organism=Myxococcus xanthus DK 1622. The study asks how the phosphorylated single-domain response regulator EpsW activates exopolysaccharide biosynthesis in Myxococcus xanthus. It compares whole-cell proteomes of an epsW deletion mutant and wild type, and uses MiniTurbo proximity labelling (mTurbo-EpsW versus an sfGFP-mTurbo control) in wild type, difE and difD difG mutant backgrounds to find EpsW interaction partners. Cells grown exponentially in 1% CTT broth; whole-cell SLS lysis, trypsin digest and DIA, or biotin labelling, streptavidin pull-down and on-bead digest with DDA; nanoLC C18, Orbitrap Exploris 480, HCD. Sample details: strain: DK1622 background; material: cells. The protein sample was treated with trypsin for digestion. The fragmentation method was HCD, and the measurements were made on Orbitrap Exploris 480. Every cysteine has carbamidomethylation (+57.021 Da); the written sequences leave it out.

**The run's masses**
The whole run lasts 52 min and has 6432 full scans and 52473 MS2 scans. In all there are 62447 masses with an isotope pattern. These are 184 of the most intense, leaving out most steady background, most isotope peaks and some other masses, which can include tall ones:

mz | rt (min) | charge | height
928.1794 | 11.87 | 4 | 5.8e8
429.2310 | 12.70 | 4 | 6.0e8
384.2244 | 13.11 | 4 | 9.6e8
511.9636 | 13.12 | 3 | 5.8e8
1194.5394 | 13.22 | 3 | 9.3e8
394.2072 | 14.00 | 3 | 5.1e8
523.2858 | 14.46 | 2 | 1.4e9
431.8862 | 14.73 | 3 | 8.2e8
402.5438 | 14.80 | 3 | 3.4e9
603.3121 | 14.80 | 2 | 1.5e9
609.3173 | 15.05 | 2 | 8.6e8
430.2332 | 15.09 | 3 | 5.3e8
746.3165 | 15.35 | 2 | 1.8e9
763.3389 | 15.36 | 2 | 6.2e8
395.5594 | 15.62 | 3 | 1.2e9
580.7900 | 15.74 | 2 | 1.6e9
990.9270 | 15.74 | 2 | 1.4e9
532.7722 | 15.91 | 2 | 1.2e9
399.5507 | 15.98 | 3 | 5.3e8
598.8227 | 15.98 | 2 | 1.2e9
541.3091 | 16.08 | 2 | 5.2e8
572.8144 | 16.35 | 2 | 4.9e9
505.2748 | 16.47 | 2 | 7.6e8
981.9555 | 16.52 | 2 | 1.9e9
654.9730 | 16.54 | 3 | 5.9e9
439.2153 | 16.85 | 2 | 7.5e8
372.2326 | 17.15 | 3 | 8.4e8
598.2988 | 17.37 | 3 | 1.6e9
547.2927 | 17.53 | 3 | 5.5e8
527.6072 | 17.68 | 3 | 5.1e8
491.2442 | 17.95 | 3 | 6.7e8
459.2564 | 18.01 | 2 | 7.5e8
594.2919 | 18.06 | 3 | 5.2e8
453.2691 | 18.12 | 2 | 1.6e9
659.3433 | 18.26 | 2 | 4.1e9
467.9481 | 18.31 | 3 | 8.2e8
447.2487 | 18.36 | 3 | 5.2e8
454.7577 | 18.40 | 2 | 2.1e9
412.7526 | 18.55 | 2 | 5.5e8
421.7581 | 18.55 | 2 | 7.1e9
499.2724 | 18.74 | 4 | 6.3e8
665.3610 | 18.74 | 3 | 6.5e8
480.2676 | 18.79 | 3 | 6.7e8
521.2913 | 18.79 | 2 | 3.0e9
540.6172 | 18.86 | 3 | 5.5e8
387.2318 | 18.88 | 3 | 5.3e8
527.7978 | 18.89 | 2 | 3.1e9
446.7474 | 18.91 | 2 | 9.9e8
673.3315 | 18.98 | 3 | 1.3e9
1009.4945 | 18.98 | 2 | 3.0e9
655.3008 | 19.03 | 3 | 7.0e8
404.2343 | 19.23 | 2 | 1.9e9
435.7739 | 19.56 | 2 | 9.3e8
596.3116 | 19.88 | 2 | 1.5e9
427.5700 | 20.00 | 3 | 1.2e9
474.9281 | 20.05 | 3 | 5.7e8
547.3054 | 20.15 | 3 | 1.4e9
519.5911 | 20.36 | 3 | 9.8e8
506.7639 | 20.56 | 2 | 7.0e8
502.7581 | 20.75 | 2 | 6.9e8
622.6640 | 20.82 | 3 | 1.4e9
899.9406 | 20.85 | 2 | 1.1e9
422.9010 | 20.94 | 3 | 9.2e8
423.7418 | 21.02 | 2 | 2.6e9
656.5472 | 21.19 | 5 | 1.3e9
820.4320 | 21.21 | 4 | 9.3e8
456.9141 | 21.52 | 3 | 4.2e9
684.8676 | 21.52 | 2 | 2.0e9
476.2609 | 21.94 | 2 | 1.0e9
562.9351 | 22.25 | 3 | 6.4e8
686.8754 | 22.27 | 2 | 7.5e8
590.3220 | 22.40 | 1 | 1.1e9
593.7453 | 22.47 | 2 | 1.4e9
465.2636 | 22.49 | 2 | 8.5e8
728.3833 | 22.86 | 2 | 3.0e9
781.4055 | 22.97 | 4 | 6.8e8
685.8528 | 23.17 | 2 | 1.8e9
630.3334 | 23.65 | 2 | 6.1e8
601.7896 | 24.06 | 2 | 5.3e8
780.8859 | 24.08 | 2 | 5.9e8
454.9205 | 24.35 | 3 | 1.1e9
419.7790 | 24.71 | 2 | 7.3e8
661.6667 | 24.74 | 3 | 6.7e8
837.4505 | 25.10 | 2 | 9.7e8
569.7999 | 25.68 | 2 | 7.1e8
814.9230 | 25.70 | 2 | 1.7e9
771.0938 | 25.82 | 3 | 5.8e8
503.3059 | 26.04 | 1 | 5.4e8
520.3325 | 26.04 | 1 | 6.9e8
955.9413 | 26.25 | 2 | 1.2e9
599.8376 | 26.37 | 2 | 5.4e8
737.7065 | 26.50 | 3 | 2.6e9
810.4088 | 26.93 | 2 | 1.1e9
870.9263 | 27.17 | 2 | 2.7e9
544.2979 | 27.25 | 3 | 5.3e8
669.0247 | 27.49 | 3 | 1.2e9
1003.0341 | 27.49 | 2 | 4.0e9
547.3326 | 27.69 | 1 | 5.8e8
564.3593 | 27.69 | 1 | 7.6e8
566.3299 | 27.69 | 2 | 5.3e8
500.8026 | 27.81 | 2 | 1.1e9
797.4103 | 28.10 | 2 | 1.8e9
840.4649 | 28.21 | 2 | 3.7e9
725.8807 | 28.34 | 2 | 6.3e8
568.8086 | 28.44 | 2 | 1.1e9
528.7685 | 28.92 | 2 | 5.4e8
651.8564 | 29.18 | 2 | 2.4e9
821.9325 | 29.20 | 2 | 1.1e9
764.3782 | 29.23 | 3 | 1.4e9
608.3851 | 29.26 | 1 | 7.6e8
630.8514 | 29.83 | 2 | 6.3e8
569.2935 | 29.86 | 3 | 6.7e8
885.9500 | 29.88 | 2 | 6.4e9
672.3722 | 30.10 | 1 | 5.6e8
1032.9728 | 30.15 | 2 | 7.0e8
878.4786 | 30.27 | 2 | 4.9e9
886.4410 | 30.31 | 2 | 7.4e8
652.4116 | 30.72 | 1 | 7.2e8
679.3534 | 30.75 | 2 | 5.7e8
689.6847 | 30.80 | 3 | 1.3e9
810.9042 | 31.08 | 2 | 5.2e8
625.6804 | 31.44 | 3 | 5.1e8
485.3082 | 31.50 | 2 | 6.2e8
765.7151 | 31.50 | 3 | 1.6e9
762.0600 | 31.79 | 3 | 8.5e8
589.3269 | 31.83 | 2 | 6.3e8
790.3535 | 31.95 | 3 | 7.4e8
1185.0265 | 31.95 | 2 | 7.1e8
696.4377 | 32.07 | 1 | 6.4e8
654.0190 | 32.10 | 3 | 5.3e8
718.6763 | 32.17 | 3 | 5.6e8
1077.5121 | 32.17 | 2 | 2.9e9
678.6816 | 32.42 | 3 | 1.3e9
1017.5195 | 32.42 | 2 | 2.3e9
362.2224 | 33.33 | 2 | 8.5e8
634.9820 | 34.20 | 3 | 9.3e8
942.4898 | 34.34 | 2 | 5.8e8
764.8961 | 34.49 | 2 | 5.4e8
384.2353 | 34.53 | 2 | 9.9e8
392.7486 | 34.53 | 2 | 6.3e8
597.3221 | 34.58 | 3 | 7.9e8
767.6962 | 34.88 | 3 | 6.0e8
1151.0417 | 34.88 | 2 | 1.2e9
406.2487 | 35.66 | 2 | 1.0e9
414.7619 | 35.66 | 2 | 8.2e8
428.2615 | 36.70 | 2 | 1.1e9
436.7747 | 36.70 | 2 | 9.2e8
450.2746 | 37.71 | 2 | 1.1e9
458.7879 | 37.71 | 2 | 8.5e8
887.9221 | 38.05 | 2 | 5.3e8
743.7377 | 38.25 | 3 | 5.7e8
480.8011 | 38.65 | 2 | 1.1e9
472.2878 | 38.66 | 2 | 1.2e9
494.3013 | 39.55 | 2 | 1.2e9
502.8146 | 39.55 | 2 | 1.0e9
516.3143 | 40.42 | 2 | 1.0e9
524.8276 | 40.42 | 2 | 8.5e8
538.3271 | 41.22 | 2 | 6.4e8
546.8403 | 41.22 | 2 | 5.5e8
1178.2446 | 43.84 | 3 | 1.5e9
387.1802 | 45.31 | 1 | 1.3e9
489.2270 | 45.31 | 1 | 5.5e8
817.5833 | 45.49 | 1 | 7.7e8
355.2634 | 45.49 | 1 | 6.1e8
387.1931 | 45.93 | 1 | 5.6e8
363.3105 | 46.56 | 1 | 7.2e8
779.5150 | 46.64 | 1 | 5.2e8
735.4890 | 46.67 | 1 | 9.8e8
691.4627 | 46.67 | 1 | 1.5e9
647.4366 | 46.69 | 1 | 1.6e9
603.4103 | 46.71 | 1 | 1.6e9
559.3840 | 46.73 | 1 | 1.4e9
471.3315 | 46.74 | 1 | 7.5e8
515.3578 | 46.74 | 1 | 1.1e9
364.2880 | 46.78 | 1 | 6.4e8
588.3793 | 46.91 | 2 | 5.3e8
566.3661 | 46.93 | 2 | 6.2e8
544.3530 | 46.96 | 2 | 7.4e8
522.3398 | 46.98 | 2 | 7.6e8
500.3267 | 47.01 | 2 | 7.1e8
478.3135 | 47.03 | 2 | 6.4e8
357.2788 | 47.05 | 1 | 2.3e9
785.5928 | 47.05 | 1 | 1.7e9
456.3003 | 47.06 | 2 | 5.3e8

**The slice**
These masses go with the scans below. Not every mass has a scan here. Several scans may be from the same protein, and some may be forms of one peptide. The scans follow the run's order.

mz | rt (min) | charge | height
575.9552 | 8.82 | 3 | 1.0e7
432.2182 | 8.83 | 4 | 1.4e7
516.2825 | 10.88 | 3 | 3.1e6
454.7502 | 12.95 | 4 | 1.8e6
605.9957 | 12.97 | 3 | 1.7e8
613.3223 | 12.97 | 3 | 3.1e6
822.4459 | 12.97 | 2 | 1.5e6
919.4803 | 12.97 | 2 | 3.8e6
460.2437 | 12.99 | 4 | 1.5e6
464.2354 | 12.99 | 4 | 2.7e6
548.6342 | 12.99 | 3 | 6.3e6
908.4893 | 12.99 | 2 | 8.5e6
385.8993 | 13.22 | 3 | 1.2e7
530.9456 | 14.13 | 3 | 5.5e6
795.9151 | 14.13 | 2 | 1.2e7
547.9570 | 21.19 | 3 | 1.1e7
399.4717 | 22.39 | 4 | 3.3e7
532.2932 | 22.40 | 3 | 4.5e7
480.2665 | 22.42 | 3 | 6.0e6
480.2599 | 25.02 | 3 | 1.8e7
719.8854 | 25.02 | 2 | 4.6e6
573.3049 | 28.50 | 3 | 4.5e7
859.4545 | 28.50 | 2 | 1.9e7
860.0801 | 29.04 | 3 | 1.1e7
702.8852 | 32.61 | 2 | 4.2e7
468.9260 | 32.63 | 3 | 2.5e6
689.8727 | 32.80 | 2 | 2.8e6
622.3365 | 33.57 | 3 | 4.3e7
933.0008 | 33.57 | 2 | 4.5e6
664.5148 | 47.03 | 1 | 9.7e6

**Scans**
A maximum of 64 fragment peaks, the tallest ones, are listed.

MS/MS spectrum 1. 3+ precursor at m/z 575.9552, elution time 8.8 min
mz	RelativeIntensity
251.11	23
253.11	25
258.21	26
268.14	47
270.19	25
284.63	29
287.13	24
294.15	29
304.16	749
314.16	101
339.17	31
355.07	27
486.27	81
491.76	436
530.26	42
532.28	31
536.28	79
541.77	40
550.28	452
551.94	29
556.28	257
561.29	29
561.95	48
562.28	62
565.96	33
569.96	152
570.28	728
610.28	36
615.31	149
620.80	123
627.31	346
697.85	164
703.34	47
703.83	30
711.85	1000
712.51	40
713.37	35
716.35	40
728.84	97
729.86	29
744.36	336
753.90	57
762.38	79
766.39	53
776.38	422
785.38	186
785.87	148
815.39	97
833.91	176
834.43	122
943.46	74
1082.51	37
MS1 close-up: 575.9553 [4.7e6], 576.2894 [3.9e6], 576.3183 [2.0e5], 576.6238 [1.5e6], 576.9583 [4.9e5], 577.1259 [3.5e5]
Leading candidate: RISEEEAQRPPEER
Match confidence: very strong, 99%
Alternatives: n/a
Source protein: Ribosomal protein S1 family protein (MXAN_3559, Q1D6H1)
Peak identities:
270.19	b2
287.13	y2-NH3
304.16	y2
314.16	y5²⁺
486.27	b4
491.76	y8²⁺
530.26	y4
541.77	b9-NH3²⁺
550.28	b9²⁺
556.28	y9²⁺
569.96	prec-H2O³⁺
570.28	prec-NH3³⁺
610.28	y5-NH3
615.31	b5
620.80	y10²⁺
627.31	y5
703.34	b12-NH3²⁺
711.85	b12²⁺
728.84	y12²⁺
744.36	b6
766.39	y6-NH3
776.38	b13²⁺
785.38	y13²⁺
815.39	b7
943.46	b8

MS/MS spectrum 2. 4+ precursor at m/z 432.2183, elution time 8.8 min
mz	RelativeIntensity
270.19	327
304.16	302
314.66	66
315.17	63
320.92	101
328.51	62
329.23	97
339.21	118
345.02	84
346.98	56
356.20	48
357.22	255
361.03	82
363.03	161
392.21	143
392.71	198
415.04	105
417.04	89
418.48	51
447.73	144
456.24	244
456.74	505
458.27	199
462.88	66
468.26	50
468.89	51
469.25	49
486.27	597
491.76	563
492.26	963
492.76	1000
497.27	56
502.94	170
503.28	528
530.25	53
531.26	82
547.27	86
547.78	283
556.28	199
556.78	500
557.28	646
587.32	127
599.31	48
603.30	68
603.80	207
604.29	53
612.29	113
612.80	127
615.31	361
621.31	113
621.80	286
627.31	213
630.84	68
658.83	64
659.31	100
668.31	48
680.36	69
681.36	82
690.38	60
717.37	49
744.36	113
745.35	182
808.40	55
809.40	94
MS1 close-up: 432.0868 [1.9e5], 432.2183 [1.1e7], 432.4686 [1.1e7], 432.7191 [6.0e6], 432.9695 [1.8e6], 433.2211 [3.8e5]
The same neutral mass as scan 1, at another charge and at about the same time. The peaks in common include that scan's b4, b5, b6, y2, y4, y5, y8²⁺ and y9²⁺.
Leading candidate: RISEEEAQRPPEER
Match confidence: very strong, 99%
Alternatives: n/a
Source protein: Ribosomal protein S1 family protein (MXAN_3559, Q1D6H1)
Peak identities:
270.19	b2
304.16	y2
329.23	a3
339.21	b3-H2O
356.20	internal-AQR
357.22	b3
392.21	y6²⁺
456.24	y7²⁺
458.27	a4
468.26	b4-H2O
486.27	b4
491.76	y8²⁺
530.25	y4
547.27	y9-H2O²⁺
556.28	y9²⁺
615.31	b5
627.31	y5
744.36	b6

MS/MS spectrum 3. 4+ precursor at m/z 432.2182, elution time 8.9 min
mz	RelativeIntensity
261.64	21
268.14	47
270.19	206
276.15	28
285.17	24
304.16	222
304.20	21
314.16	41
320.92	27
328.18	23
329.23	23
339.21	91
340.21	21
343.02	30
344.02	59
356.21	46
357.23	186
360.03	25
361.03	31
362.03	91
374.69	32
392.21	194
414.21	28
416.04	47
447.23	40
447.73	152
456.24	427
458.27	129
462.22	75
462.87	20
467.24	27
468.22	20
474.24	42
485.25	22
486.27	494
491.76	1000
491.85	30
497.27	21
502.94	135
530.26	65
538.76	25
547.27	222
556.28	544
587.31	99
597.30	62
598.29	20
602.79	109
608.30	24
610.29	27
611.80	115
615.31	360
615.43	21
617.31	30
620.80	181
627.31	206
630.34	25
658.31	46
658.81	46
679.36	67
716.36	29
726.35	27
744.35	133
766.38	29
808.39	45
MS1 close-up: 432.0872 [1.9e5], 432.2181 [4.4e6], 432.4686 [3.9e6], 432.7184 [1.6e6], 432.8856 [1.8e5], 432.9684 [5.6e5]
Same neutral mass as scan 1, in a different charge state and at about the same time. Recurring here: that scan's b6, y2, y4, y5, y5²⁺, y8²⁺, y9²⁺ and y10²⁺.
Leading candidate: RISEEEAQRPPEER
Match confidence: very strong, 99%
Alternatives: n/a
Source protein: Ribosomal protein S1 family protein (MXAN_3559, Q1D6H1)
Peak identities:
270.19	b2
285.17	internal-QR
304.16	y2
314.16	y5²⁺
328.18	y8³⁺
329.23	a3
339.21	b3-H2O
356.21	internal-AQR
357.23	b3
392.21	y6²⁺
414.21	y10³⁺
447.23	y7-H2O²⁺
447.73	y7-NH3²⁺
456.24	y7²⁺
458.27	a4
486.27	b4
491.76	y8²⁺
530.26	y4
547.27	y9-H2O²⁺
556.28	y9²⁺
587.31	a5
597.30	b5-H2O
610.29	y5-NH3
611.80	y10-H2O²⁺
615.31	b5
620.80	y10²⁺
627.31	y5
716.36	a6
726.35	b6-H2O
744.35	b6
766.38	y6-NH3

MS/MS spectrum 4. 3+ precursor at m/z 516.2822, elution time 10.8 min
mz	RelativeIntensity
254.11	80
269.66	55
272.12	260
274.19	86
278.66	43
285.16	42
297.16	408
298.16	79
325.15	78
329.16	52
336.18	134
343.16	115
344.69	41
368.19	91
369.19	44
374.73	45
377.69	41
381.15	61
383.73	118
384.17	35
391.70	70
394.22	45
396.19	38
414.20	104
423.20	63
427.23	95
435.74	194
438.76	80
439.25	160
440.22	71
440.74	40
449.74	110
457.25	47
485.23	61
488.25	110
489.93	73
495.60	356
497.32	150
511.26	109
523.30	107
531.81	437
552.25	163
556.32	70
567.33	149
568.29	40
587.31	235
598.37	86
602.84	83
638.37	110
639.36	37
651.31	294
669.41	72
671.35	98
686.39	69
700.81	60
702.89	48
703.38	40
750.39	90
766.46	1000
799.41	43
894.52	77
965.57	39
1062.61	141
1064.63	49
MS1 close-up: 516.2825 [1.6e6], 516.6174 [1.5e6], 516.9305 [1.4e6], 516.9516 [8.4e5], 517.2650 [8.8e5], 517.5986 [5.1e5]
Leading candidate: AAEAAAPAQPATPRPK
Match confidence: very strong, 99%
Alternatives: n/a
Source protein: Ribosomal protein S1 family protein (MXAN_3559, Q1D6H1)
Peak identities:
254.11	b3-H2O
272.12	b3
297.16	internal-PAQ
325.15	b4-H2O
343.16	b4
368.19	internal-APAQ
374.73	y7-H2O²⁺
383.73	y7²⁺
396.19	b5-H2O
414.20	b5
438.76	y8-H2O²⁺
439.25	y8-NH3²⁺
485.23	b6
497.32	y4
523.30	y10-NH3²⁺
531.81	y10²⁺
567.33	y11²⁺
598.37	y5
602.84	y12²⁺
638.37	y13²⁺
669.41	y6
702.89	y14²⁺
766.46	y7
894.52	y8
1062.61	y10

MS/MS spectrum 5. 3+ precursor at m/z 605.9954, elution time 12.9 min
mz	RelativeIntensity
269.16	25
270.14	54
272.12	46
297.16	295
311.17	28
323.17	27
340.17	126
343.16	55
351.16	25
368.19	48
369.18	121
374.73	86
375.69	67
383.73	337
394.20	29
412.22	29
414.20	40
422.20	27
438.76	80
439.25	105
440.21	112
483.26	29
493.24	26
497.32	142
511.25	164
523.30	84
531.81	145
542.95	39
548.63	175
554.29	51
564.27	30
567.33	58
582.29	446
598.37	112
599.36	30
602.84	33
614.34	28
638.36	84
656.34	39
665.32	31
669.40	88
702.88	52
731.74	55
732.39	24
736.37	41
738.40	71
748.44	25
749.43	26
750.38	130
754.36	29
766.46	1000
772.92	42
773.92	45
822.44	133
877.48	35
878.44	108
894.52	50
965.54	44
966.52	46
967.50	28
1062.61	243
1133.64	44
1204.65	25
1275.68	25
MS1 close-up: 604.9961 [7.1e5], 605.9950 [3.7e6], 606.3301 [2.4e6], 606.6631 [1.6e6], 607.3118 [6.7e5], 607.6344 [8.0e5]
Against scan 4, the neutral mass is about 269.14 Da heavier. The peaks in common include that scan's y7²⁺, y8, y10, y10²⁺, y11²⁺, y12²⁺, y13²⁺ and y14²⁺. Moved by the same mass: scan 4's b6 to 754.36 (b9 here).
Leading candidate: TAPAAEAAAPAQPATPRPK
Match confidence: very strong, 99%
Alternatives: n/a
Source protein: Ribosomal protein S1 family protein (MXAN_3559, Q1D6H1)
Peak identities:
270.14	b3
272.12	internal-AAE
297.16	internal-PAQ
311.17	internal-APAA
323.17	b4-H2O
343.16	internal-AAEA
368.19	internal-APAQ
369.18	internal-PAAE
374.73	y7-H2O²⁺
383.73	y7²⁺
394.20	b5-H2O
412.22	b5
438.76	y8-H2O²⁺
439.25	y8-NH3²⁺
440.21	internal-PAAEA
497.32	y4
511.25	internal-PAAEAA
523.30	y10-NH3²⁺
531.81	y10²⁺
548.63	y17³⁺
567.33	y11²⁺
598.37	y5
602.84	y12²⁺
638.36	y13²⁺
665.32	b8-H2O
669.40	y6
702.88	y14²⁺
736.37	b9-H2O
738.40	y15²⁺
748.44	y7-H2O
749.43	y7-NH3
754.36	b9
766.46	y7
773.92	y16²⁺
822.44	y17²⁺
877.48	y8-NH3
894.52	y8
965.54	y9
1062.61	y10
1133.64	y11

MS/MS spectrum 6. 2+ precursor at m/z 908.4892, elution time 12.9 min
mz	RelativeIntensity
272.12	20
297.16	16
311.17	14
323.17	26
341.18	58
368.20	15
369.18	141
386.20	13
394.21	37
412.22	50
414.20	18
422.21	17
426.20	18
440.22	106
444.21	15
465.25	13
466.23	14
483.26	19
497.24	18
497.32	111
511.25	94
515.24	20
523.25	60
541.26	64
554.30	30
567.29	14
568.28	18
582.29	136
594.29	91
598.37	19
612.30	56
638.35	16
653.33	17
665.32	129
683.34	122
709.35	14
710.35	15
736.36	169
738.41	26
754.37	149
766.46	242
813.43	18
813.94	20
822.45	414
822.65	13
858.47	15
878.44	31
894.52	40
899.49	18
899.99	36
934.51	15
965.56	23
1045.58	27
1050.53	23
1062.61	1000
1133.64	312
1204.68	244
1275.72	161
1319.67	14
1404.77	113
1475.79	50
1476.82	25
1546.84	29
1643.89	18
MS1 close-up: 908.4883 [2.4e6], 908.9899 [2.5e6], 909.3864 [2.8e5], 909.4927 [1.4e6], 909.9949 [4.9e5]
Same neutral mass as scan 5, in a different charge state and at about the same time. Shared peaks include that scan's y5, y7, y8, y9, y10, y11, y15²⁺ and y17²⁺.
Leading candidate: TAPAAEAAAPAQPATPRPK
Match confidence: very strong, 99%
Alternatives: n/a
Source protein: Ribosomal protein S1 family protein (MXAN_3559, Q1D6H1)
Peak identities:
272.12	internal-AAE
297.16	internal-PAQ
311.17	internal-APAA
323.17	b4-H2O
341.18	b4
369.18	internal-PAAE
394.21	b5-H2O
412.22	b5
440.22	internal-PAAEA
465.25	internal-PAQPA
497.32	y4
511.25	internal-PAAEAA
523.25	b6-H2O
541.26	b6
594.29	b7-H2O
598.37	y5
612.30	b7
665.32	b8-H2O
683.34	b8
736.36	b9-H2O
738.41	y15²⁺
754.37	b9
766.46	y7
813.43	y17-H2O²⁺
813.94	y17-NH3²⁺
822.45	y17²⁺
894.52	y8
899.49	prec-H2O²⁺
899.99	prec-NH3²⁺
965.56	y9
1045.58	y10-NH3
1050.53	b12
1062.61	y10
1133.64	y11
1204.68	y12
1275.72	y13
1319.67	b15
1404.77	y14
1475.79	y15
1546.84	y16
1643.89	y17

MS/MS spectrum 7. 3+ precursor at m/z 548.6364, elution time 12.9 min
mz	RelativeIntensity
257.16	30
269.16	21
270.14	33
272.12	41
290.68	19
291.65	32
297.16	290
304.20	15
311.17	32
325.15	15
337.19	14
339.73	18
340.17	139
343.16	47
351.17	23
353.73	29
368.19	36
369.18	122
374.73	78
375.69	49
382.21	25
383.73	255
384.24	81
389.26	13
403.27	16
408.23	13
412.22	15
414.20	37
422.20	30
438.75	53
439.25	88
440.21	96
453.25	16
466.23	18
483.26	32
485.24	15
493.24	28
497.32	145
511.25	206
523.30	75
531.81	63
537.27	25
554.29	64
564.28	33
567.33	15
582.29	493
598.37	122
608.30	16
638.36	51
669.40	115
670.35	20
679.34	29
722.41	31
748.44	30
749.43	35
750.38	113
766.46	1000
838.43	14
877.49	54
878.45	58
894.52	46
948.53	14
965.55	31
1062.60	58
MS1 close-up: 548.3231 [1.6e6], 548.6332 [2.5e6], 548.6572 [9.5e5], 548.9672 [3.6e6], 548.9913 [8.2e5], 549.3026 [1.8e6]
Relative to scan 4, the neutral mass is about 97.06 Da heavier. Shared peaks include scan 4's y6, y7, y7²⁺, y8, y10, y10²⁺, y11²⁺ and y13²⁺. Moved by the same mass: scan 4's b3 to 369.18 (b4 here), b5 to 511.25 (b6 here), b6 to 582.29 (b7 here).
Leading candidate: PAAEAAAPAQPATPRPK
Match confidence: very strong, 99%
Alternatives: n/a
Source protein: Ribosomal protein S1 family protein (MXAN_3559, Q1D6H1)
Peak identities:
270.14	internal-PAT
272.12	internal-AAE
290.68	y5-H2O²⁺
297.16	internal-PAQ
311.17	internal-AAAP
343.16	internal-AAEA
351.17	b4-H2O
368.19	internal-APAQ
369.18	b4
374.73	y7-H2O²⁺
383.73	y7²⁺
412.22	a5
422.20	b5-H2O
438.75	y8-H2O²⁺
439.25	y8-NH3²⁺
440.21	b5
483.26	a6
493.24	b6-H2O
497.32	y4
511.25	b6
523.30	y10-NH3²⁺
531.81	y10²⁺
554.29	a7
564.28	b7-H2O
567.33	y11²⁺
582.29	b7
598.37	y5
638.36	y13²⁺
669.40	y6
679.34	b8
748.44	y7-H2O
749.43	y7-NH3
750.38	b9
766.46	y7
877.49	y8-NH3
894.52	y8
948.53	y9-NH3
965.55	y9
1062.60	y10

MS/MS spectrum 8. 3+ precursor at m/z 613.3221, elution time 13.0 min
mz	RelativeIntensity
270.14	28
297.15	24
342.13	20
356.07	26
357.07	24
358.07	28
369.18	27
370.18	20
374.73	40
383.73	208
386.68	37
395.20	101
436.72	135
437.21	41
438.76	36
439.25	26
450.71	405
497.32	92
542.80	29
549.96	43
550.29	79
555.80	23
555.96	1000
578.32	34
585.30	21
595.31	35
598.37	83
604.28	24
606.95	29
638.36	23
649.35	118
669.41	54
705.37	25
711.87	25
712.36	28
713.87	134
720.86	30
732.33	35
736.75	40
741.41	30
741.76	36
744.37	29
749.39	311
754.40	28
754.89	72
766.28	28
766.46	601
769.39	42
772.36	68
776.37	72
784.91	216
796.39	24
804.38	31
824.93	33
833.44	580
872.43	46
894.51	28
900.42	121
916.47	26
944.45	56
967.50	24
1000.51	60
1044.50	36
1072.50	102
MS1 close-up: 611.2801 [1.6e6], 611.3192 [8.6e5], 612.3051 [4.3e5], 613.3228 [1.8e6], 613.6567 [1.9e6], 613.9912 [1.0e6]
Relative to scan 5, the neutral mass is about 21.98 Da heavier. The peaks in common include that scan's b3, y4, y5, y6, y7, y7²⁺, y8 and y13²⁺. Moved by the same mass, divided by the ion's charge: scan 5's y14²⁺ to 713.87, y15²⁺ to 749.39, y16²⁺ to 784.91, y17²⁺ to 833.44, y17³⁺ to 555.96.
Leading candidate: TAPAAEAAAPAQPATPRPK and a sodium ion in place of a proton (+21.982 Da), position not fixed by the fragments
Match confidence: strong, 90%
Alternatives: n/a
Source protein: Ribosomal protein S1 family protein (MXAN_3559, Q1D6H1)
Peak identities:
270.14	b3
297.15	internal-PAQ
374.73	y7-H2O²⁺
383.73	y7²⁺
438.76	y8-H2O²⁺
439.25	y8-NH3²⁺
497.32	y4
555.96	y17³⁺
598.37	y5
638.36	y13²⁺
669.41	y6
705.37	y14-NH3²⁺
713.87	y14²⁺
749.39	y15²⁺
766.46	y7
776.37	b9
784.91	y16²⁺
824.93	y17-NH3²⁺
833.44	y17²⁺
894.51	y8
944.45	b11
1072.50	b12

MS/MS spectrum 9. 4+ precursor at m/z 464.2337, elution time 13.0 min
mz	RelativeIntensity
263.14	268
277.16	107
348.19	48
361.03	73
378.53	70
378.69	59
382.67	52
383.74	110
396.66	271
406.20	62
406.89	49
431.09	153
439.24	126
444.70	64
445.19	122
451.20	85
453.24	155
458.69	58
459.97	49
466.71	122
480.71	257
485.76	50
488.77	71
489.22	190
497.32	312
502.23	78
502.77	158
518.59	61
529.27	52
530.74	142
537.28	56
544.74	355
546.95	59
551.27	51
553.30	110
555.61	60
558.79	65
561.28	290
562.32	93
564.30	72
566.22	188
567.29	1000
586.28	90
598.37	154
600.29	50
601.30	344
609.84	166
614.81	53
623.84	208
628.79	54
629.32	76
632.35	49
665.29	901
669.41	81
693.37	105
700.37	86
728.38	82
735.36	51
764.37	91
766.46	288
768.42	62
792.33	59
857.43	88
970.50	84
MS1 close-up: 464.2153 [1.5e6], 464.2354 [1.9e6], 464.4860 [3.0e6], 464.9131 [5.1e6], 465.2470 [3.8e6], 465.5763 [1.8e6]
Leading candidate: TAPAAEAAAPAQPATPRPK plus a calcium ion in place of two protons (+37.947 Da), site not determined
Match confidence: weak, 40%
Alternatives: n/a
Source protein: Ribosomal protein S1 family protein (MXAN_3559, Q1D6H1), if the peptide is right
Peak identities:
383.74	y7²⁺
439.24	y8-NH3²⁺
459.97	prec-NH3⁴⁺
497.32	y4
561.28	y17³⁺
598.37	y5
669.41	y6
766.46	y7
792.33	b9

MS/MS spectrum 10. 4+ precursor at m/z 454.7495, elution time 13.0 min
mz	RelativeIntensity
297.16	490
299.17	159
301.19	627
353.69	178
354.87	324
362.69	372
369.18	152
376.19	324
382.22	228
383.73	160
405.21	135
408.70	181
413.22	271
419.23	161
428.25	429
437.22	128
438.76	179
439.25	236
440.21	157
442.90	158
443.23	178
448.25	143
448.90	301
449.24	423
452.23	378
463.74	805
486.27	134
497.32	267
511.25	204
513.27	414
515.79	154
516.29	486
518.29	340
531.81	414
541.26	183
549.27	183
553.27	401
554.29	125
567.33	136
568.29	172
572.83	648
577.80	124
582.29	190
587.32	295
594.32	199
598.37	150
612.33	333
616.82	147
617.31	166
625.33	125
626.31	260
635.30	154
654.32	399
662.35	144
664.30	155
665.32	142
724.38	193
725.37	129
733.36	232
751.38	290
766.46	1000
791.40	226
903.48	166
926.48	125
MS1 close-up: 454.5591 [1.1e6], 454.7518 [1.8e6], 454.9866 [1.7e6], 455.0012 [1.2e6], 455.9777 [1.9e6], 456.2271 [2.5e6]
The same neutral mass as scan 5, in a different charge state and at about the same time. Shared peaks include scan 5's y4, y5, y7, y7²⁺, y10²⁺ and y11²⁺.
Leading candidate: TAPAAEAAAPAQPATPRPK
Match confidence: strong, 90%
Alternatives: n/a
Source protein: Ribosomal protein S1 family protein (MXAN_3559, Q1D6H1)
Peak identities:
297.16	internal-PAQ
354.87	y10³⁺
369.18	internal-PAAE
383.73	y7²⁺
438.76	y8-H2O²⁺
439.25	y8-NH3²⁺
440.21	internal-PAAEA
497.32	y4
511.25	internal-PAAEAA
516.29	y16³⁺
531.81	y10²⁺
541.26	b6
567.33	y11²⁺
598.37	y5
665.32	b8-H2O
766.46	y7
Likely interfering peptide: IKAAYDEVTTHTGQPGK/4 at m/z 454.73, with y3 301.19, y5 486.27, y6 587.32, b6 662.35, y7 724.38, b7 791.40, y9 926.48

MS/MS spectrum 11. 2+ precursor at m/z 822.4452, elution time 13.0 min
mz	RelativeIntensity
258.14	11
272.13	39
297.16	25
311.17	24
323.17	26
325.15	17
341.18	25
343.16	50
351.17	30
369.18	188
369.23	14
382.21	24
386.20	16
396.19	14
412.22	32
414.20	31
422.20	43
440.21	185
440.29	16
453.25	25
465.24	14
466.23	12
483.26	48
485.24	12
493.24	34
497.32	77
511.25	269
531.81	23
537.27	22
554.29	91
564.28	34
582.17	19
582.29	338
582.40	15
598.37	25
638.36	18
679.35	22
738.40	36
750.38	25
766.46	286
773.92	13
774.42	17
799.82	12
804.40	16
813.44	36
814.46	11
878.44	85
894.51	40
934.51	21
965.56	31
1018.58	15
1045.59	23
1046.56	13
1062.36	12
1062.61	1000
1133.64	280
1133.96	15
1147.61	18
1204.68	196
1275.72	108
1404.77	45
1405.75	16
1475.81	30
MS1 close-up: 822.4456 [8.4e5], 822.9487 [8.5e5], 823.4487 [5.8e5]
The same neutral mass as scan 7, at another charge and at about the same time. Shared peaks include scan 7's y4, y5, y7, y8, y9, y10, y10²⁺ and y13²⁺.
Leading candidate: PAAEAAAPAQPATPRPK
Match confidence: very strong, 99%
Alternatives: n/a
Source protein: Ribosomal protein S1 family protein (MXAN_3559, Q1D6H1)
Peak identities:
272.13	internal-AAE
297.16	internal-PAQ
311.17	internal-AAAP
341.18	a4
343.16	internal-AAEA
351.17	b4-H2O
369.18	b4
412.22	a5
422.20	b5-H2O
440.21	b5
465.24	internal-PAQPA
483.26	a6
493.24	b6-H2O
497.32	y4
511.25	b6
531.81	y10²⁺
554.29	a7
564.28	b7-H2O
582.29	b7
598.37	y5
638.36	y13²⁺
738.40	y15²⁺
750.38	b9
766.46	y7
773.92	y16²⁺
774.42	y16²⁺ iso1
813.44	prec-H2O²⁺
878.44	b10
894.51	y8
965.56	y9
1045.59	y10-NH3
1062.61	y10
1133.64	y11
1204.68	y12
1275.72	y13
1404.77	y14
1475.81	y15

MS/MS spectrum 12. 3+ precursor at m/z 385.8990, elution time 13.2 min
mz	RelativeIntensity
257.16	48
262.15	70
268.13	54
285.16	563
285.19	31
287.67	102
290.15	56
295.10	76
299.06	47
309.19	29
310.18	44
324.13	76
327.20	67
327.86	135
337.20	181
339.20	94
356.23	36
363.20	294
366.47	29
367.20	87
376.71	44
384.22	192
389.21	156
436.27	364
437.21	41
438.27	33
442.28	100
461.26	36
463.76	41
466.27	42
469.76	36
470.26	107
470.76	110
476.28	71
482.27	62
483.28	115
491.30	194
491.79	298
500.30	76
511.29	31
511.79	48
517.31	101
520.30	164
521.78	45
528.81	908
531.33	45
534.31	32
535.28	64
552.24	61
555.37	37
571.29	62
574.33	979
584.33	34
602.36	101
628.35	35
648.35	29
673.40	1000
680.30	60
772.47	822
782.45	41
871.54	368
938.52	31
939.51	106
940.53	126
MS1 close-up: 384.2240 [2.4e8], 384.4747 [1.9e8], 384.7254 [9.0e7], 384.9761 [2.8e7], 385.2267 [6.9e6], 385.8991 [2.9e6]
Leading candidate: VGQVVVGKVDR
Match confidence: very strong, 99%
Alternatives: n/a
Source protein: Ribosomal protein S1 family protein (MXAN_3559, Q1D6H1)
Peak identities:
257.16	a3
268.13	b3-NH3
285.16	b3
285.19	internal-VGK
287.67	y5²⁺
290.15	y2
337.20	y6²⁺
356.23	a4
384.22	b4
389.21	y3
436.27	y8²⁺
466.27	b5-NH3
491.79	y9-NH3²⁺
500.30	y9²⁺
517.31	y4
520.30	y10-NH3²⁺
528.81	y10²⁺
574.33	y5
673.40	y6
772.47	y7
871.54	y8
Likely interfering peptide: GHEIDQLTSR/3 at m/z 385.86, with y2 262.15, b3 324.13, y3 363.20, b4 437.21, y4 476.28, b5 552.24, b6 680.30

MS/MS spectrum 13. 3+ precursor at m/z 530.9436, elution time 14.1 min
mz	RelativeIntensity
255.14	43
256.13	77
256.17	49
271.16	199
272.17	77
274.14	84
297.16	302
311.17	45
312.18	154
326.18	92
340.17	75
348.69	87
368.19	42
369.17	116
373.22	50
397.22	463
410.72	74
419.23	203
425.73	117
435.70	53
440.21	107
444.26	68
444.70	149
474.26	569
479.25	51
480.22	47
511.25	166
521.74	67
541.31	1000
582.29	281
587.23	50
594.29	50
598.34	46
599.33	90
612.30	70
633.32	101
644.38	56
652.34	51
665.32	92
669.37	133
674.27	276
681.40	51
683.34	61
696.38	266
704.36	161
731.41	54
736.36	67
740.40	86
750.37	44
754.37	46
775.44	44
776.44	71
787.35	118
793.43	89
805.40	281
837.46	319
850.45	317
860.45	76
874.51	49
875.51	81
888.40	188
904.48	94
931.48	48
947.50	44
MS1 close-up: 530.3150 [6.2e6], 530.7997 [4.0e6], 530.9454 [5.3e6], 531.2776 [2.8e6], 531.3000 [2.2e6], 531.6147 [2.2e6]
Compared with scan 6, this peptide measures about 225.15 Da lighter. The peaks in common include that scan's b7, b8 and b9. Moved by the same mass: that scan's y4 to 272.17 (y2 here), y5 to 373.22 (y3 here), y7 to 541.31 (y5 here), y8 to 669.37 (y6 here), y9 to 740.40 (y7 here).
Leading candidate: TAPAAEAAAPAQPATPR
Match confidence: very strong, 99%
Alternatives: n/a
Source protein: Ribosomal protein S1 family protein (MXAN_3559, Q1D6H1)
Peak identities:
255.14	y2-NH3
271.16	y5²⁺
272.17	y2
297.16	internal-PAQ
311.17	internal-APAA
326.18	y6-H2O²⁺
368.19	internal-APAQ
373.22	y3
410.72	y8-NH3²⁺
419.23	y8²⁺
440.21	internal-PAAEA
444.26	y4
511.25	internal-PAAEAA
541.31	y5
594.29	b7-H2O
612.30	b7
652.34	y6-NH3
665.32	b8-H2O
669.37	y6
683.34	b8
736.36	b9-H2O
740.40	y7
754.37	b9
837.46	y8

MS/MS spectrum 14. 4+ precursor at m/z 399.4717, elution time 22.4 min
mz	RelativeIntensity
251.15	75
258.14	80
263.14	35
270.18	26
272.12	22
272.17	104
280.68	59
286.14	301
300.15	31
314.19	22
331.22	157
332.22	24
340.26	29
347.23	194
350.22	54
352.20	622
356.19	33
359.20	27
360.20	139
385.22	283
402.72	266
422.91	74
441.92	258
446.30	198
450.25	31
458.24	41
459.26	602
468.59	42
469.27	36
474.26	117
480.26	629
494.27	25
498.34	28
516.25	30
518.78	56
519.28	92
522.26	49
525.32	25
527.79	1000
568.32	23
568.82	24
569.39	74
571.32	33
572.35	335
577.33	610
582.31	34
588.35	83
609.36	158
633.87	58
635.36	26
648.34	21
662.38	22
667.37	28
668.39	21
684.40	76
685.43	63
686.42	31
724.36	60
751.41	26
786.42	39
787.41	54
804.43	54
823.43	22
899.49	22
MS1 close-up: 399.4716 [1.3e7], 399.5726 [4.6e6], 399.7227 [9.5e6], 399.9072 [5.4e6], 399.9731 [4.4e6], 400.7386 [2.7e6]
Leading candidate: GVDGLVHISALSDRR
Match confidence: very strong, 99%
Alternatives: n/a
Source protein: Ribosomal protein S1 family protein (MXAN_3559, Q1D6H1)
Peak identities:
251.15	internal-HI
270.18	internal-GLV
272.12	b3
286.14	internal-DGL
314.19	y2-NH3
331.22	y2
350.22	internal-LVH
352.20	y9³⁺
359.20	y6²⁺
385.22	y10³⁺
402.72	y7²⁺
422.91	y11³⁺
441.92	y12³⁺
450.25	y8-H2O²⁺
459.26	y8²⁺
474.26	b14³⁺
480.26	y13³⁺
516.25	y4-NH3
518.78	y9-H2O²⁺
519.28	y9-NH3²⁺
527.79	y9²⁺
568.32	y10-H2O²⁺
568.82	y10-NH3²⁺
577.33	y10²⁺
633.87	y11²⁺
662.38	y12²⁺
786.42	y7-H2O
787.41	y7-NH3
804.43	y7

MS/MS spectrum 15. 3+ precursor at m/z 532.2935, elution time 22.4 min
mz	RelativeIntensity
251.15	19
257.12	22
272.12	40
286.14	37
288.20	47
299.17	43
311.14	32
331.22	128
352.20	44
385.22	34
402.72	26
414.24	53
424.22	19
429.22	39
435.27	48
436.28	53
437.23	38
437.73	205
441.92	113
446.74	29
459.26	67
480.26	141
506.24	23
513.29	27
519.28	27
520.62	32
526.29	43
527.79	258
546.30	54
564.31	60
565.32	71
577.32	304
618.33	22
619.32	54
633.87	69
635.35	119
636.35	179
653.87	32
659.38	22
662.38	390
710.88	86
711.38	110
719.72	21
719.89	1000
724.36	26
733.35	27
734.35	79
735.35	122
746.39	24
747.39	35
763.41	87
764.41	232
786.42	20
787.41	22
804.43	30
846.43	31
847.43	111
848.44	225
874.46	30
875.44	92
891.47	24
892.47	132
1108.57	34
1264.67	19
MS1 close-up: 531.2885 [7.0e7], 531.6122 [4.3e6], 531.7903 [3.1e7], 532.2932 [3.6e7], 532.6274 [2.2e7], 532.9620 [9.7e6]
The same neutral mass as scan 14, at another charge and at about the same time. Shared peaks include that scan's y7²⁺, y8²⁺, y9²⁺, y10²⁺, y11²⁺, y12²⁺, y12³⁺ and y13³⁺.
Leading candidate: GVDGLVHISALSDRR
Match confidence: very strong, 99%
Alternatives: n/a
Source protein: Ribosomal protein S1 family protein (MXAN_3559, Q1D6H1)
Peak identities:
251.15	internal-HI
272.12	b3
286.14	internal-DGL
311.14	b4-H2O
331.22	y2
402.72	y7²⁺
424.22	b5-H2O
429.22	y3-NH3
441.92	y12³⁺
459.26	y8²⁺
480.26	y13³⁺
513.29	y14³⁺
519.28	y9-NH3²⁺
526.29	prec-H2O³⁺
527.79	y9²⁺
577.32	y10²⁺
633.87	y11²⁺
653.87	y12-NH3²⁺
662.38	y12²⁺
710.88	b14²⁺
711.38	y13-NH3²⁺
719.89	y13²⁺
786.42	y7-H2O
787.41	y7-NH3
804.43	y7

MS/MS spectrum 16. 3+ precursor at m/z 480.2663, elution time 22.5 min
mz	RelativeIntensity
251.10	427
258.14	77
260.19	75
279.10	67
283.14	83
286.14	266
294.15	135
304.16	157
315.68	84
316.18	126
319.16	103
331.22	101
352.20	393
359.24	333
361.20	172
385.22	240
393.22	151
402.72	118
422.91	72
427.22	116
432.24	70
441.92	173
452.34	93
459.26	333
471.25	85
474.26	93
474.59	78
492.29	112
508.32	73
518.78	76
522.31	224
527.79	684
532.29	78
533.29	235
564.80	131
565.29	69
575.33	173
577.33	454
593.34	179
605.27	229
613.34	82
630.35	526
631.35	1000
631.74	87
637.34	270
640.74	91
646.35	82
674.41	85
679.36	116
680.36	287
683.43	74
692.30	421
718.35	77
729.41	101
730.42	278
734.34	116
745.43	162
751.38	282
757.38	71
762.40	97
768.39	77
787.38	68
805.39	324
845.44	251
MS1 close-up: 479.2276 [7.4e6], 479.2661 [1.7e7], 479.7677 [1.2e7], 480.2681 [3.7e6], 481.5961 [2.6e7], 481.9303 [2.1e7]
Relative to scan 14, this peptide measures about 156.08 Da lighter. The peaks in common include that scan's y2, y7²⁺, y8²⁺, y9²⁺, y10²⁺, y10³⁺, y11³⁺ and y12³⁺.
Leading candidate: DGLVHISALSDRR
Match confidence: strong, 90%
Alternatives: n/a
Source protein: Ribosomal protein S1 family protein (MXAN_3559, Q1D6H1)
Peak identities:
258.14	a3
286.14	b3
331.22	y2
385.22	y10³⁺
402.72	y7²⁺
422.91	y11³⁺
441.92	y12³⁺
459.26	y8²⁺
474.26	prec-H2O³⁺
474.59	prec-NH3³⁺
518.78	y9-H2O²⁺
527.79	y9²⁺
577.33	y10²⁺

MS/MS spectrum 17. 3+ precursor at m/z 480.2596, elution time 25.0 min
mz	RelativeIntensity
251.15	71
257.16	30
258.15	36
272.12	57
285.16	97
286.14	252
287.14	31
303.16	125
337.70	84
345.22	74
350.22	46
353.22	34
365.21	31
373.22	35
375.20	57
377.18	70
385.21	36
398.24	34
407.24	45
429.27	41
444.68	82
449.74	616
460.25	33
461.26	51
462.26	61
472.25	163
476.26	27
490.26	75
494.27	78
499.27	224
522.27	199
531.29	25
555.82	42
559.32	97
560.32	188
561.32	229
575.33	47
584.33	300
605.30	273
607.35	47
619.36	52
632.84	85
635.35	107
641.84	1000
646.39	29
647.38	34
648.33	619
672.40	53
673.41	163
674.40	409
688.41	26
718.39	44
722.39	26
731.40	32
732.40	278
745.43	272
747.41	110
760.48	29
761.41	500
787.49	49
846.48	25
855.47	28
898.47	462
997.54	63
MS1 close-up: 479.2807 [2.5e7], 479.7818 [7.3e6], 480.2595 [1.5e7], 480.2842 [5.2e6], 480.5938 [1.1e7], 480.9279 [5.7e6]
Against scan 14, this peptide measures about 156.10 Da lighter. The peaks in common include that scan's b3. Shifted by that mass, divided by the ion's charge: that scan's y7 to 648.33 (y6 here), y9²⁺ to 449.74 (y8²⁺ here), y10²⁺ to 499.27 (y9²⁺ here), y11²⁺ to 555.82 (y10²⁺ here), y12²⁺ to 584.33 (y11²⁺ here).
Leading candidate: GVDGLVHISALSDR
Match confidence: very strong, 99%
Alternatives: n/a
Source protein: Ribosomal protein S1 family protein (MXAN_3559, Q1D6H1)
Peak identities:
251.15	internal-HI
272.12	b3
286.14	internal-DGL
350.22	internal-LVH
377.18	y3
385.21	internal-VDGL
407.24	internal-GLVH
449.74	y8²⁺
472.25	y4-H2O
490.26	y4
499.27	y9²⁺
555.82	y10²⁺
584.33	y11²⁺
632.84	b13²⁺
641.84	y12²⁺
648.33	y6
761.41	y7
898.47	y8
997.54	y9

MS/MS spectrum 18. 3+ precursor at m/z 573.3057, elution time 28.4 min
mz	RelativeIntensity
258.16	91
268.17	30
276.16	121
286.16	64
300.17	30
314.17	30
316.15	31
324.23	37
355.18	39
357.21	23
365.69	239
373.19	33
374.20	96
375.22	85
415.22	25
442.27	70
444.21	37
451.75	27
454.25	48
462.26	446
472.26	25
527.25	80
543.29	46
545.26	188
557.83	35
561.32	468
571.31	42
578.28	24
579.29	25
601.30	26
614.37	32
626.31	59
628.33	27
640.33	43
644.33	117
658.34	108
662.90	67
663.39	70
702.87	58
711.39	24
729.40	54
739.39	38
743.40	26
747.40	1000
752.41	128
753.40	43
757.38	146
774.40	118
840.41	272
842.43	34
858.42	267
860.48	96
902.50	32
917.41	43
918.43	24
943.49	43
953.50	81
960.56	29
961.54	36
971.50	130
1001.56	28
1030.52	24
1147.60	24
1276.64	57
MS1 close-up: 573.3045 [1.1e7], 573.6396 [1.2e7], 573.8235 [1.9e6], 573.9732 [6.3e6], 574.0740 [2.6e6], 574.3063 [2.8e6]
Leading candidate: DVVKEGETIWVSVEK
Match confidence: very strong, 99%
Alternatives: n/a
Source protein: Ribosomal protein S1 family protein (MXAN_3559, Q1D6H1)
Peak identities:
276.16	y2
286.16	b5²⁺
300.17	internal-IW
314.17	b3
316.15	internal-SVE
355.18	internal-WVS-H2O
357.21	y3-H2O
365.69	y6-NH3²⁺
373.19	internal-WVS
374.20	y6²⁺
375.22	y3
415.22	internal-VSVE
442.27	b4
444.21	internal-KEGE
462.26	y4
472.26	y8-H2O²⁺
561.32	y5
571.31	b5
579.29	b10²⁺
628.33	b6
702.87	y12²⁺
729.40	y6-H2O
743.40	y13-H2O²⁺
747.40	y6
752.41	y13²⁺
757.38	b7
840.41	b8-H2O
858.42	b8
953.50	b9-H2O
961.54	y8
971.50	b9
1147.60	y10
1276.64	y11
Likely interfering peptide: LNKEFTSFPLIVKPVAEGSSK/4 at m/z 573.57, with y6 578.28, y8 774.40, y9 902.50, y10 1001.56

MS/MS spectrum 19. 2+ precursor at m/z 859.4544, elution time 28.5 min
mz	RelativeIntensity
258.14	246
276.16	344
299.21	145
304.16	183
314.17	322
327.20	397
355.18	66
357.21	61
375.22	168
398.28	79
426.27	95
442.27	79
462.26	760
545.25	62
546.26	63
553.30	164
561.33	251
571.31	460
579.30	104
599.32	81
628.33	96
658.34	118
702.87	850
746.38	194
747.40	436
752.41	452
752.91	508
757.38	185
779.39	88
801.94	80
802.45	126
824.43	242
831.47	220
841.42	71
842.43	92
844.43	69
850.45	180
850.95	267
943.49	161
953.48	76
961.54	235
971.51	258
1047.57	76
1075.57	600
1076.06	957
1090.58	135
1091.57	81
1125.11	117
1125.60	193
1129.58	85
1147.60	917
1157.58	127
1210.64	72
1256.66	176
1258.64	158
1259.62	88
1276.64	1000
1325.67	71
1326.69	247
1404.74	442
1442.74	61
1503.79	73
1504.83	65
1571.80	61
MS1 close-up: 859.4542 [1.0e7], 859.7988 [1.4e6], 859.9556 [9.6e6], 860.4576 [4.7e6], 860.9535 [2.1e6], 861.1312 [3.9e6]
The same neutral mass as scan 18, at another charge and at about the same time. Shared peaks include scan 18's y4, y5, y6, y8, y10, y11, y12²⁺ and y13²⁺.
Leading candidate: DVVKEGETIWVSVEK
Match confidence: very strong, 99%
Alternatives: n/a
Source protein: Ribosomal protein S1 family protein (MXAN_3559, Q1D6H1)
Peak identities:
258.14	y2-H2O
276.16	y2
314.17	b3
357.21	y3-H2O
375.22	y3
442.27	b4
462.26	y4
553.30	b5-H2O
561.33	y5
571.31	b5
579.30	b10²⁺
628.33	b6
702.87	y12²⁺
747.40	y6
752.41	y13²⁺
752.91	y13²⁺ iso1
801.94	y14²⁺
802.45	y14²⁺ iso1
850.45	prec-H2O²⁺
850.95	prec-NH3²⁺
953.48	b9-H2O
961.54	y8
971.51	b9
1090.58	y9
1129.58	y10-H2O
1147.60	y10
1157.58	b10
1256.66	b11
1258.64	y11-H2O
1259.62	y11-NH3
1276.64	y11
1325.67	b12-H2O
1404.74	y12
1442.74	b13
1503.79	y13
1571.80	b14

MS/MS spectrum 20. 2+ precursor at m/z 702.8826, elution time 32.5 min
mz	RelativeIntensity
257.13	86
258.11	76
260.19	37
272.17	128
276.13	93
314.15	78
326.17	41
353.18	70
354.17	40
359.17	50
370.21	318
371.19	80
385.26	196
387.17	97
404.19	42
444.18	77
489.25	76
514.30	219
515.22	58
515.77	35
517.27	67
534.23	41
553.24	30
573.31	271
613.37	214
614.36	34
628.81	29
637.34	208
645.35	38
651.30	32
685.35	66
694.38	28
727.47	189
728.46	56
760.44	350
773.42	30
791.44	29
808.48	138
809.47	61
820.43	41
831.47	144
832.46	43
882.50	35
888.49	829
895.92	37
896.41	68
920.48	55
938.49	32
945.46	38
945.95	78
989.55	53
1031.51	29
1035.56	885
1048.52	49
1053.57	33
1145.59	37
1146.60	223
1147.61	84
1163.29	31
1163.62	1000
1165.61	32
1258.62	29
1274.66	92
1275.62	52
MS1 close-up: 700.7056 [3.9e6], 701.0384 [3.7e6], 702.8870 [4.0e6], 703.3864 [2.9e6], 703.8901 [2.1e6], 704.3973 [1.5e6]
Leading candidate: LQQFGAFVELRP
Match confidence: very strong, 99%
Alternatives: n/a
Source protein: Ribosomal protein S1 family protein (MXAN_3559, Q1D6H1)
Peak identities:
257.13	internal-QQ
272.17	y2
276.13	internal-QF
353.18	b3-NH3
370.21	b3
385.26	y3
404.19	internal-QQF
514.30	y4
517.27	b4
573.31	y10-H2O²⁺
613.37	y5
637.34	y11-H2O²⁺
645.35	b11²⁺
694.38	prec-NH3²⁺
760.44	y6
831.47	y7
888.49	y8
1035.56	y9
1146.60	y10-NH3
1163.62	y10
1274.66	y11-NH3

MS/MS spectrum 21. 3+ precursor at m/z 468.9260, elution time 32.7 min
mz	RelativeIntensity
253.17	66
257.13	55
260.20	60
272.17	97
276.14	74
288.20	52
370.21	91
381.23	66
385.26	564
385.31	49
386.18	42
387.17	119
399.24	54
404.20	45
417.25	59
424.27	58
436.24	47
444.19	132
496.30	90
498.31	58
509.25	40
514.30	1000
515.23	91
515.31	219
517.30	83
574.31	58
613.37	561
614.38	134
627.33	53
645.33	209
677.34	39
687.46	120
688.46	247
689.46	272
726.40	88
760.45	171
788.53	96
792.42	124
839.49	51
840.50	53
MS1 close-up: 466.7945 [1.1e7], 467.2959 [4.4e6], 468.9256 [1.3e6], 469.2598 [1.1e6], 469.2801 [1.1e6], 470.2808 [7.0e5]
Same neutral mass as scan 20, at another charge and at about the same time. Shared peaks include scan 20's b3, y2, y3, y4 and y5.
Leading candidate: LQQFGAFVELRP
Match confidence: very strong, 99%
Alternatives: n/a
Source protein: Ribosomal protein S1 family protein (MXAN_3559, Q1D6H1)
Peak identities:
257.13	internal-QQ
272.17	y2
276.14	internal-QF
370.21	b3
381.23	internal-ELR-H2O
385.26	y3
399.24	internal-ELR
404.20	internal-QQF
436.24	y8-NH3²⁺
496.30	y4-H2O
498.31	internal-VELR
514.30	y4
613.37	y5
627.33	b6-H2O
645.33	b6

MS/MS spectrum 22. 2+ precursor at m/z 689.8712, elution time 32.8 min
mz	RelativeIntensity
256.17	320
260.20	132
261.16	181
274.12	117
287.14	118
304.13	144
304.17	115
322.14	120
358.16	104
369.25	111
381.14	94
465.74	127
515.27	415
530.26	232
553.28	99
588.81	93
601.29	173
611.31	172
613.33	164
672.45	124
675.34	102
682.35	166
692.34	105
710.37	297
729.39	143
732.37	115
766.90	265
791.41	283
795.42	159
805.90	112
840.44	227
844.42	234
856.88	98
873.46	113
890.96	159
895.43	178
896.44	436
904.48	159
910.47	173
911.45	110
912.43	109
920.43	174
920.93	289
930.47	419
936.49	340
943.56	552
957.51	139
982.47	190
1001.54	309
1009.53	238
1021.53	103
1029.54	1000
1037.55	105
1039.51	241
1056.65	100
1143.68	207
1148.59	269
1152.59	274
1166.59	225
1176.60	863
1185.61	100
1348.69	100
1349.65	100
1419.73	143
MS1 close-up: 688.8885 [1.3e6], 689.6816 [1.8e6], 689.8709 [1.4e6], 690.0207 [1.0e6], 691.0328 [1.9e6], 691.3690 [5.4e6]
Leading candidate: VDRIEPYGVFLA
Match confidence: weak, 60%
Alternatives: n/a
Source protein: Ribosomal protein S1 family protein (MXAN_3559, Q1D6H1), if the peptide is right
Peak identities:
304.17	internal-GVF
465.74	b8²⁺
515.27	b9²⁺
588.81	b10²⁺
613.33	b5
873.46	b7
930.47	b8
1001.54	a9
1029.54	b9
1176.60	b10

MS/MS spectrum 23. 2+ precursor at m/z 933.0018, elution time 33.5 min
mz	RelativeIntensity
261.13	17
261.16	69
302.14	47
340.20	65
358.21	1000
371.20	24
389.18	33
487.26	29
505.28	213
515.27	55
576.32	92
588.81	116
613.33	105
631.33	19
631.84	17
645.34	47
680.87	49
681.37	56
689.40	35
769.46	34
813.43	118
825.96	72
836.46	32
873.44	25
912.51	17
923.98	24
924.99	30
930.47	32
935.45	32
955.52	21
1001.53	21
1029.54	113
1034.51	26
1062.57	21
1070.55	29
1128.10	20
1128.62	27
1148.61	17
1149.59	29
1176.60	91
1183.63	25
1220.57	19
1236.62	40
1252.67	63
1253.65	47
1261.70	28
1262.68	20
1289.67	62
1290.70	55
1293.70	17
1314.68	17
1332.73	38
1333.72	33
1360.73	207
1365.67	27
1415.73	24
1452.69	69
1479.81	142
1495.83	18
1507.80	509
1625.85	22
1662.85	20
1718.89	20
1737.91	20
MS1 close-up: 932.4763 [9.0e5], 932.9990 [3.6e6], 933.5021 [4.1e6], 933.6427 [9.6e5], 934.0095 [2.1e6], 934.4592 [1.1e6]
Leading candidate: VDRIEPYGVFLAFPGGK
Match confidence: very strong, 99%
Alternatives: n/a
Source protein: Ribosomal protein S1 family protein (MXAN_3559, Q1D6H1)
Peak identities:
261.13	internal-PY
261.16	y3
340.20	y4-H2O
358.21	y4
371.20	b3
505.28	y5
515.27	b9²⁺
576.32	y6
588.81	b10²⁺
613.33	b5
645.34	b11²⁺
680.87	b12²⁺
681.37	b12²⁺ iso1
689.40	y7
825.96	y15²⁺
836.46	y8
873.44	b7
930.47	b8
1029.54	b9
1148.61	a10
1176.60	b10
1252.67	y12
1332.73	a12
1360.73	b12
1507.80	b13
1718.89	b16

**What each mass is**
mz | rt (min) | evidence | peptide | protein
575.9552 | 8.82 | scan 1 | RISEEEAQRPPEER | Ribosomal protein S1 family protein (Q1D6H1)
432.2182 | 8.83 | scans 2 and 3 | RISEEEAQRPPEER | Ribosomal protein S1 family protein (Q1D6H1)
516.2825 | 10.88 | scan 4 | AAEAAAPAQPATPRPK | Ribosomal protein S1 family protein (Q1D6H1)
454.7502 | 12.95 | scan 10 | TAPAAEAAAPAQPATPRPK | Ribosomal protein S1 family protein (Q1D6H1)
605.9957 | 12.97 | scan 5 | TAPAAEAAAPAQPATPRPK | Ribosomal protein S1 family protein (Q1D6H1)
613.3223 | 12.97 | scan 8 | TAPAAEAAAPAQPATPRPK plus a sodium ion in place of a proton (+21.982 Da), site not determined | Ribosomal protein S1 family protein (Q1D6H1)
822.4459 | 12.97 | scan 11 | PAAEAAAPAQPATPRPK | Ribosomal protein S1 family protein (Q1D6H1)
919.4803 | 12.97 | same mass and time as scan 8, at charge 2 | TAPAAEAAAPAQPATPRPK and a sodium ion in place of a proton (+21.982 Da), position not fixed by the fragments | Ribosomal protein S1 family protein (Q1D6H1)
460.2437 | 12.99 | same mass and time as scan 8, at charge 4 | TAPAAEAAAPAQPATPRPK with a sodium ion in place of a proton (+21.982 Da); the site is not settled | Ribosomal protein S1 family protein (Q1D6H1)
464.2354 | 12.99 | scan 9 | TAPAAEAAAPAQPATPRPK plus a calcium ion in place of two protons (+37.947 Da), site not determined (only a guess) | Ribosomal protein S1 family protein (Q1D6H1), if the peptide is right
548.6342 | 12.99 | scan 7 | PAAEAAAPAQPATPRPK | Ribosomal protein S1 family protein (Q1D6H1)
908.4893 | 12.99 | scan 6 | TAPAAEAAAPAQPATPRPK | Ribosomal protein S1 family protein (Q1D6H1)
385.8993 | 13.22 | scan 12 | VGQVVVGKVDR | Ribosomal protein S1 family protein (Q1D6H1)
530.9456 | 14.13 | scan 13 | TAPAAEAAAPAQPATPR | Ribosomal protein S1 family protein (Q1D6H1)
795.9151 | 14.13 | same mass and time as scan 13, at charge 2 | TAPAAEAAAPAQPATPR | Ribosomal protein S1 family protein (Q1D6H1)
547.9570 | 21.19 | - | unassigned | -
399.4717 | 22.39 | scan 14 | GVDGLVHISALSDRR | Ribosomal protein S1 family protein (Q1D6H1)
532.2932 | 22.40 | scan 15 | GVDGLVHISALSDRR | Ribosomal protein S1 family protein (Q1D6H1)
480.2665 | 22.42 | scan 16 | DGLVHISALSDRR | Ribosomal protein S1 family protein (Q1D6H1)
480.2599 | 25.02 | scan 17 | GVDGLVHISALSDR | Ribosomal protein S1 family protein (Q1D6H1)
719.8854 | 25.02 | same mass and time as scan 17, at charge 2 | GVDGLVHISALSDR | Ribosomal protein S1 family protein (Q1D6H1)
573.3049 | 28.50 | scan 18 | DVVKEGETIWVSVEK | Ribosomal protein S1 family protein (Q1D6H1)
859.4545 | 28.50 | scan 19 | DVVKEGETIWVSVEK | Ribosomal protein S1 family protein (Q1D6H1)
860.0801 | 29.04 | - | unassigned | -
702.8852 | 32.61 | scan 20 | LQQFGAFVELRP | Ribosomal protein S1 family protein (Q1D6H1)
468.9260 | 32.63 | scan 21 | LQQFGAFVELRP | Ribosomal protein S1 family protein (Q1D6H1)
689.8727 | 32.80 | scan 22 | VDRIEPYGVFLA (uncertain) | Ribosomal protein S1 family protein (Q1D6H1), if the peptide is right
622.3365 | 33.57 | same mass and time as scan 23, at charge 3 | VDRIEPYGVFLAFPGGK | Ribosomal protein S1 family protein (Q1D6H1)
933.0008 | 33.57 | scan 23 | VDRIEPYGVFLAFPGGK | Ribosomal protein S1 family protein (Q1D6H1)
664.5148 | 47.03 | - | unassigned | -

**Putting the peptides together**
- Scans 1, 2, 3, 4, 5, 6, 7, 8, 10, 11, 12, 13, 14, 15, 16, 17, 18, 19, 20, 21 and 23: 12 peptides of Ribosomal protein S1 family protein (MXAN_3559, Q1D6H1). These scans cover residues 349-375, 381-395 and 407-464 of its 548 residues. Scans 9 and 22 may belong here too.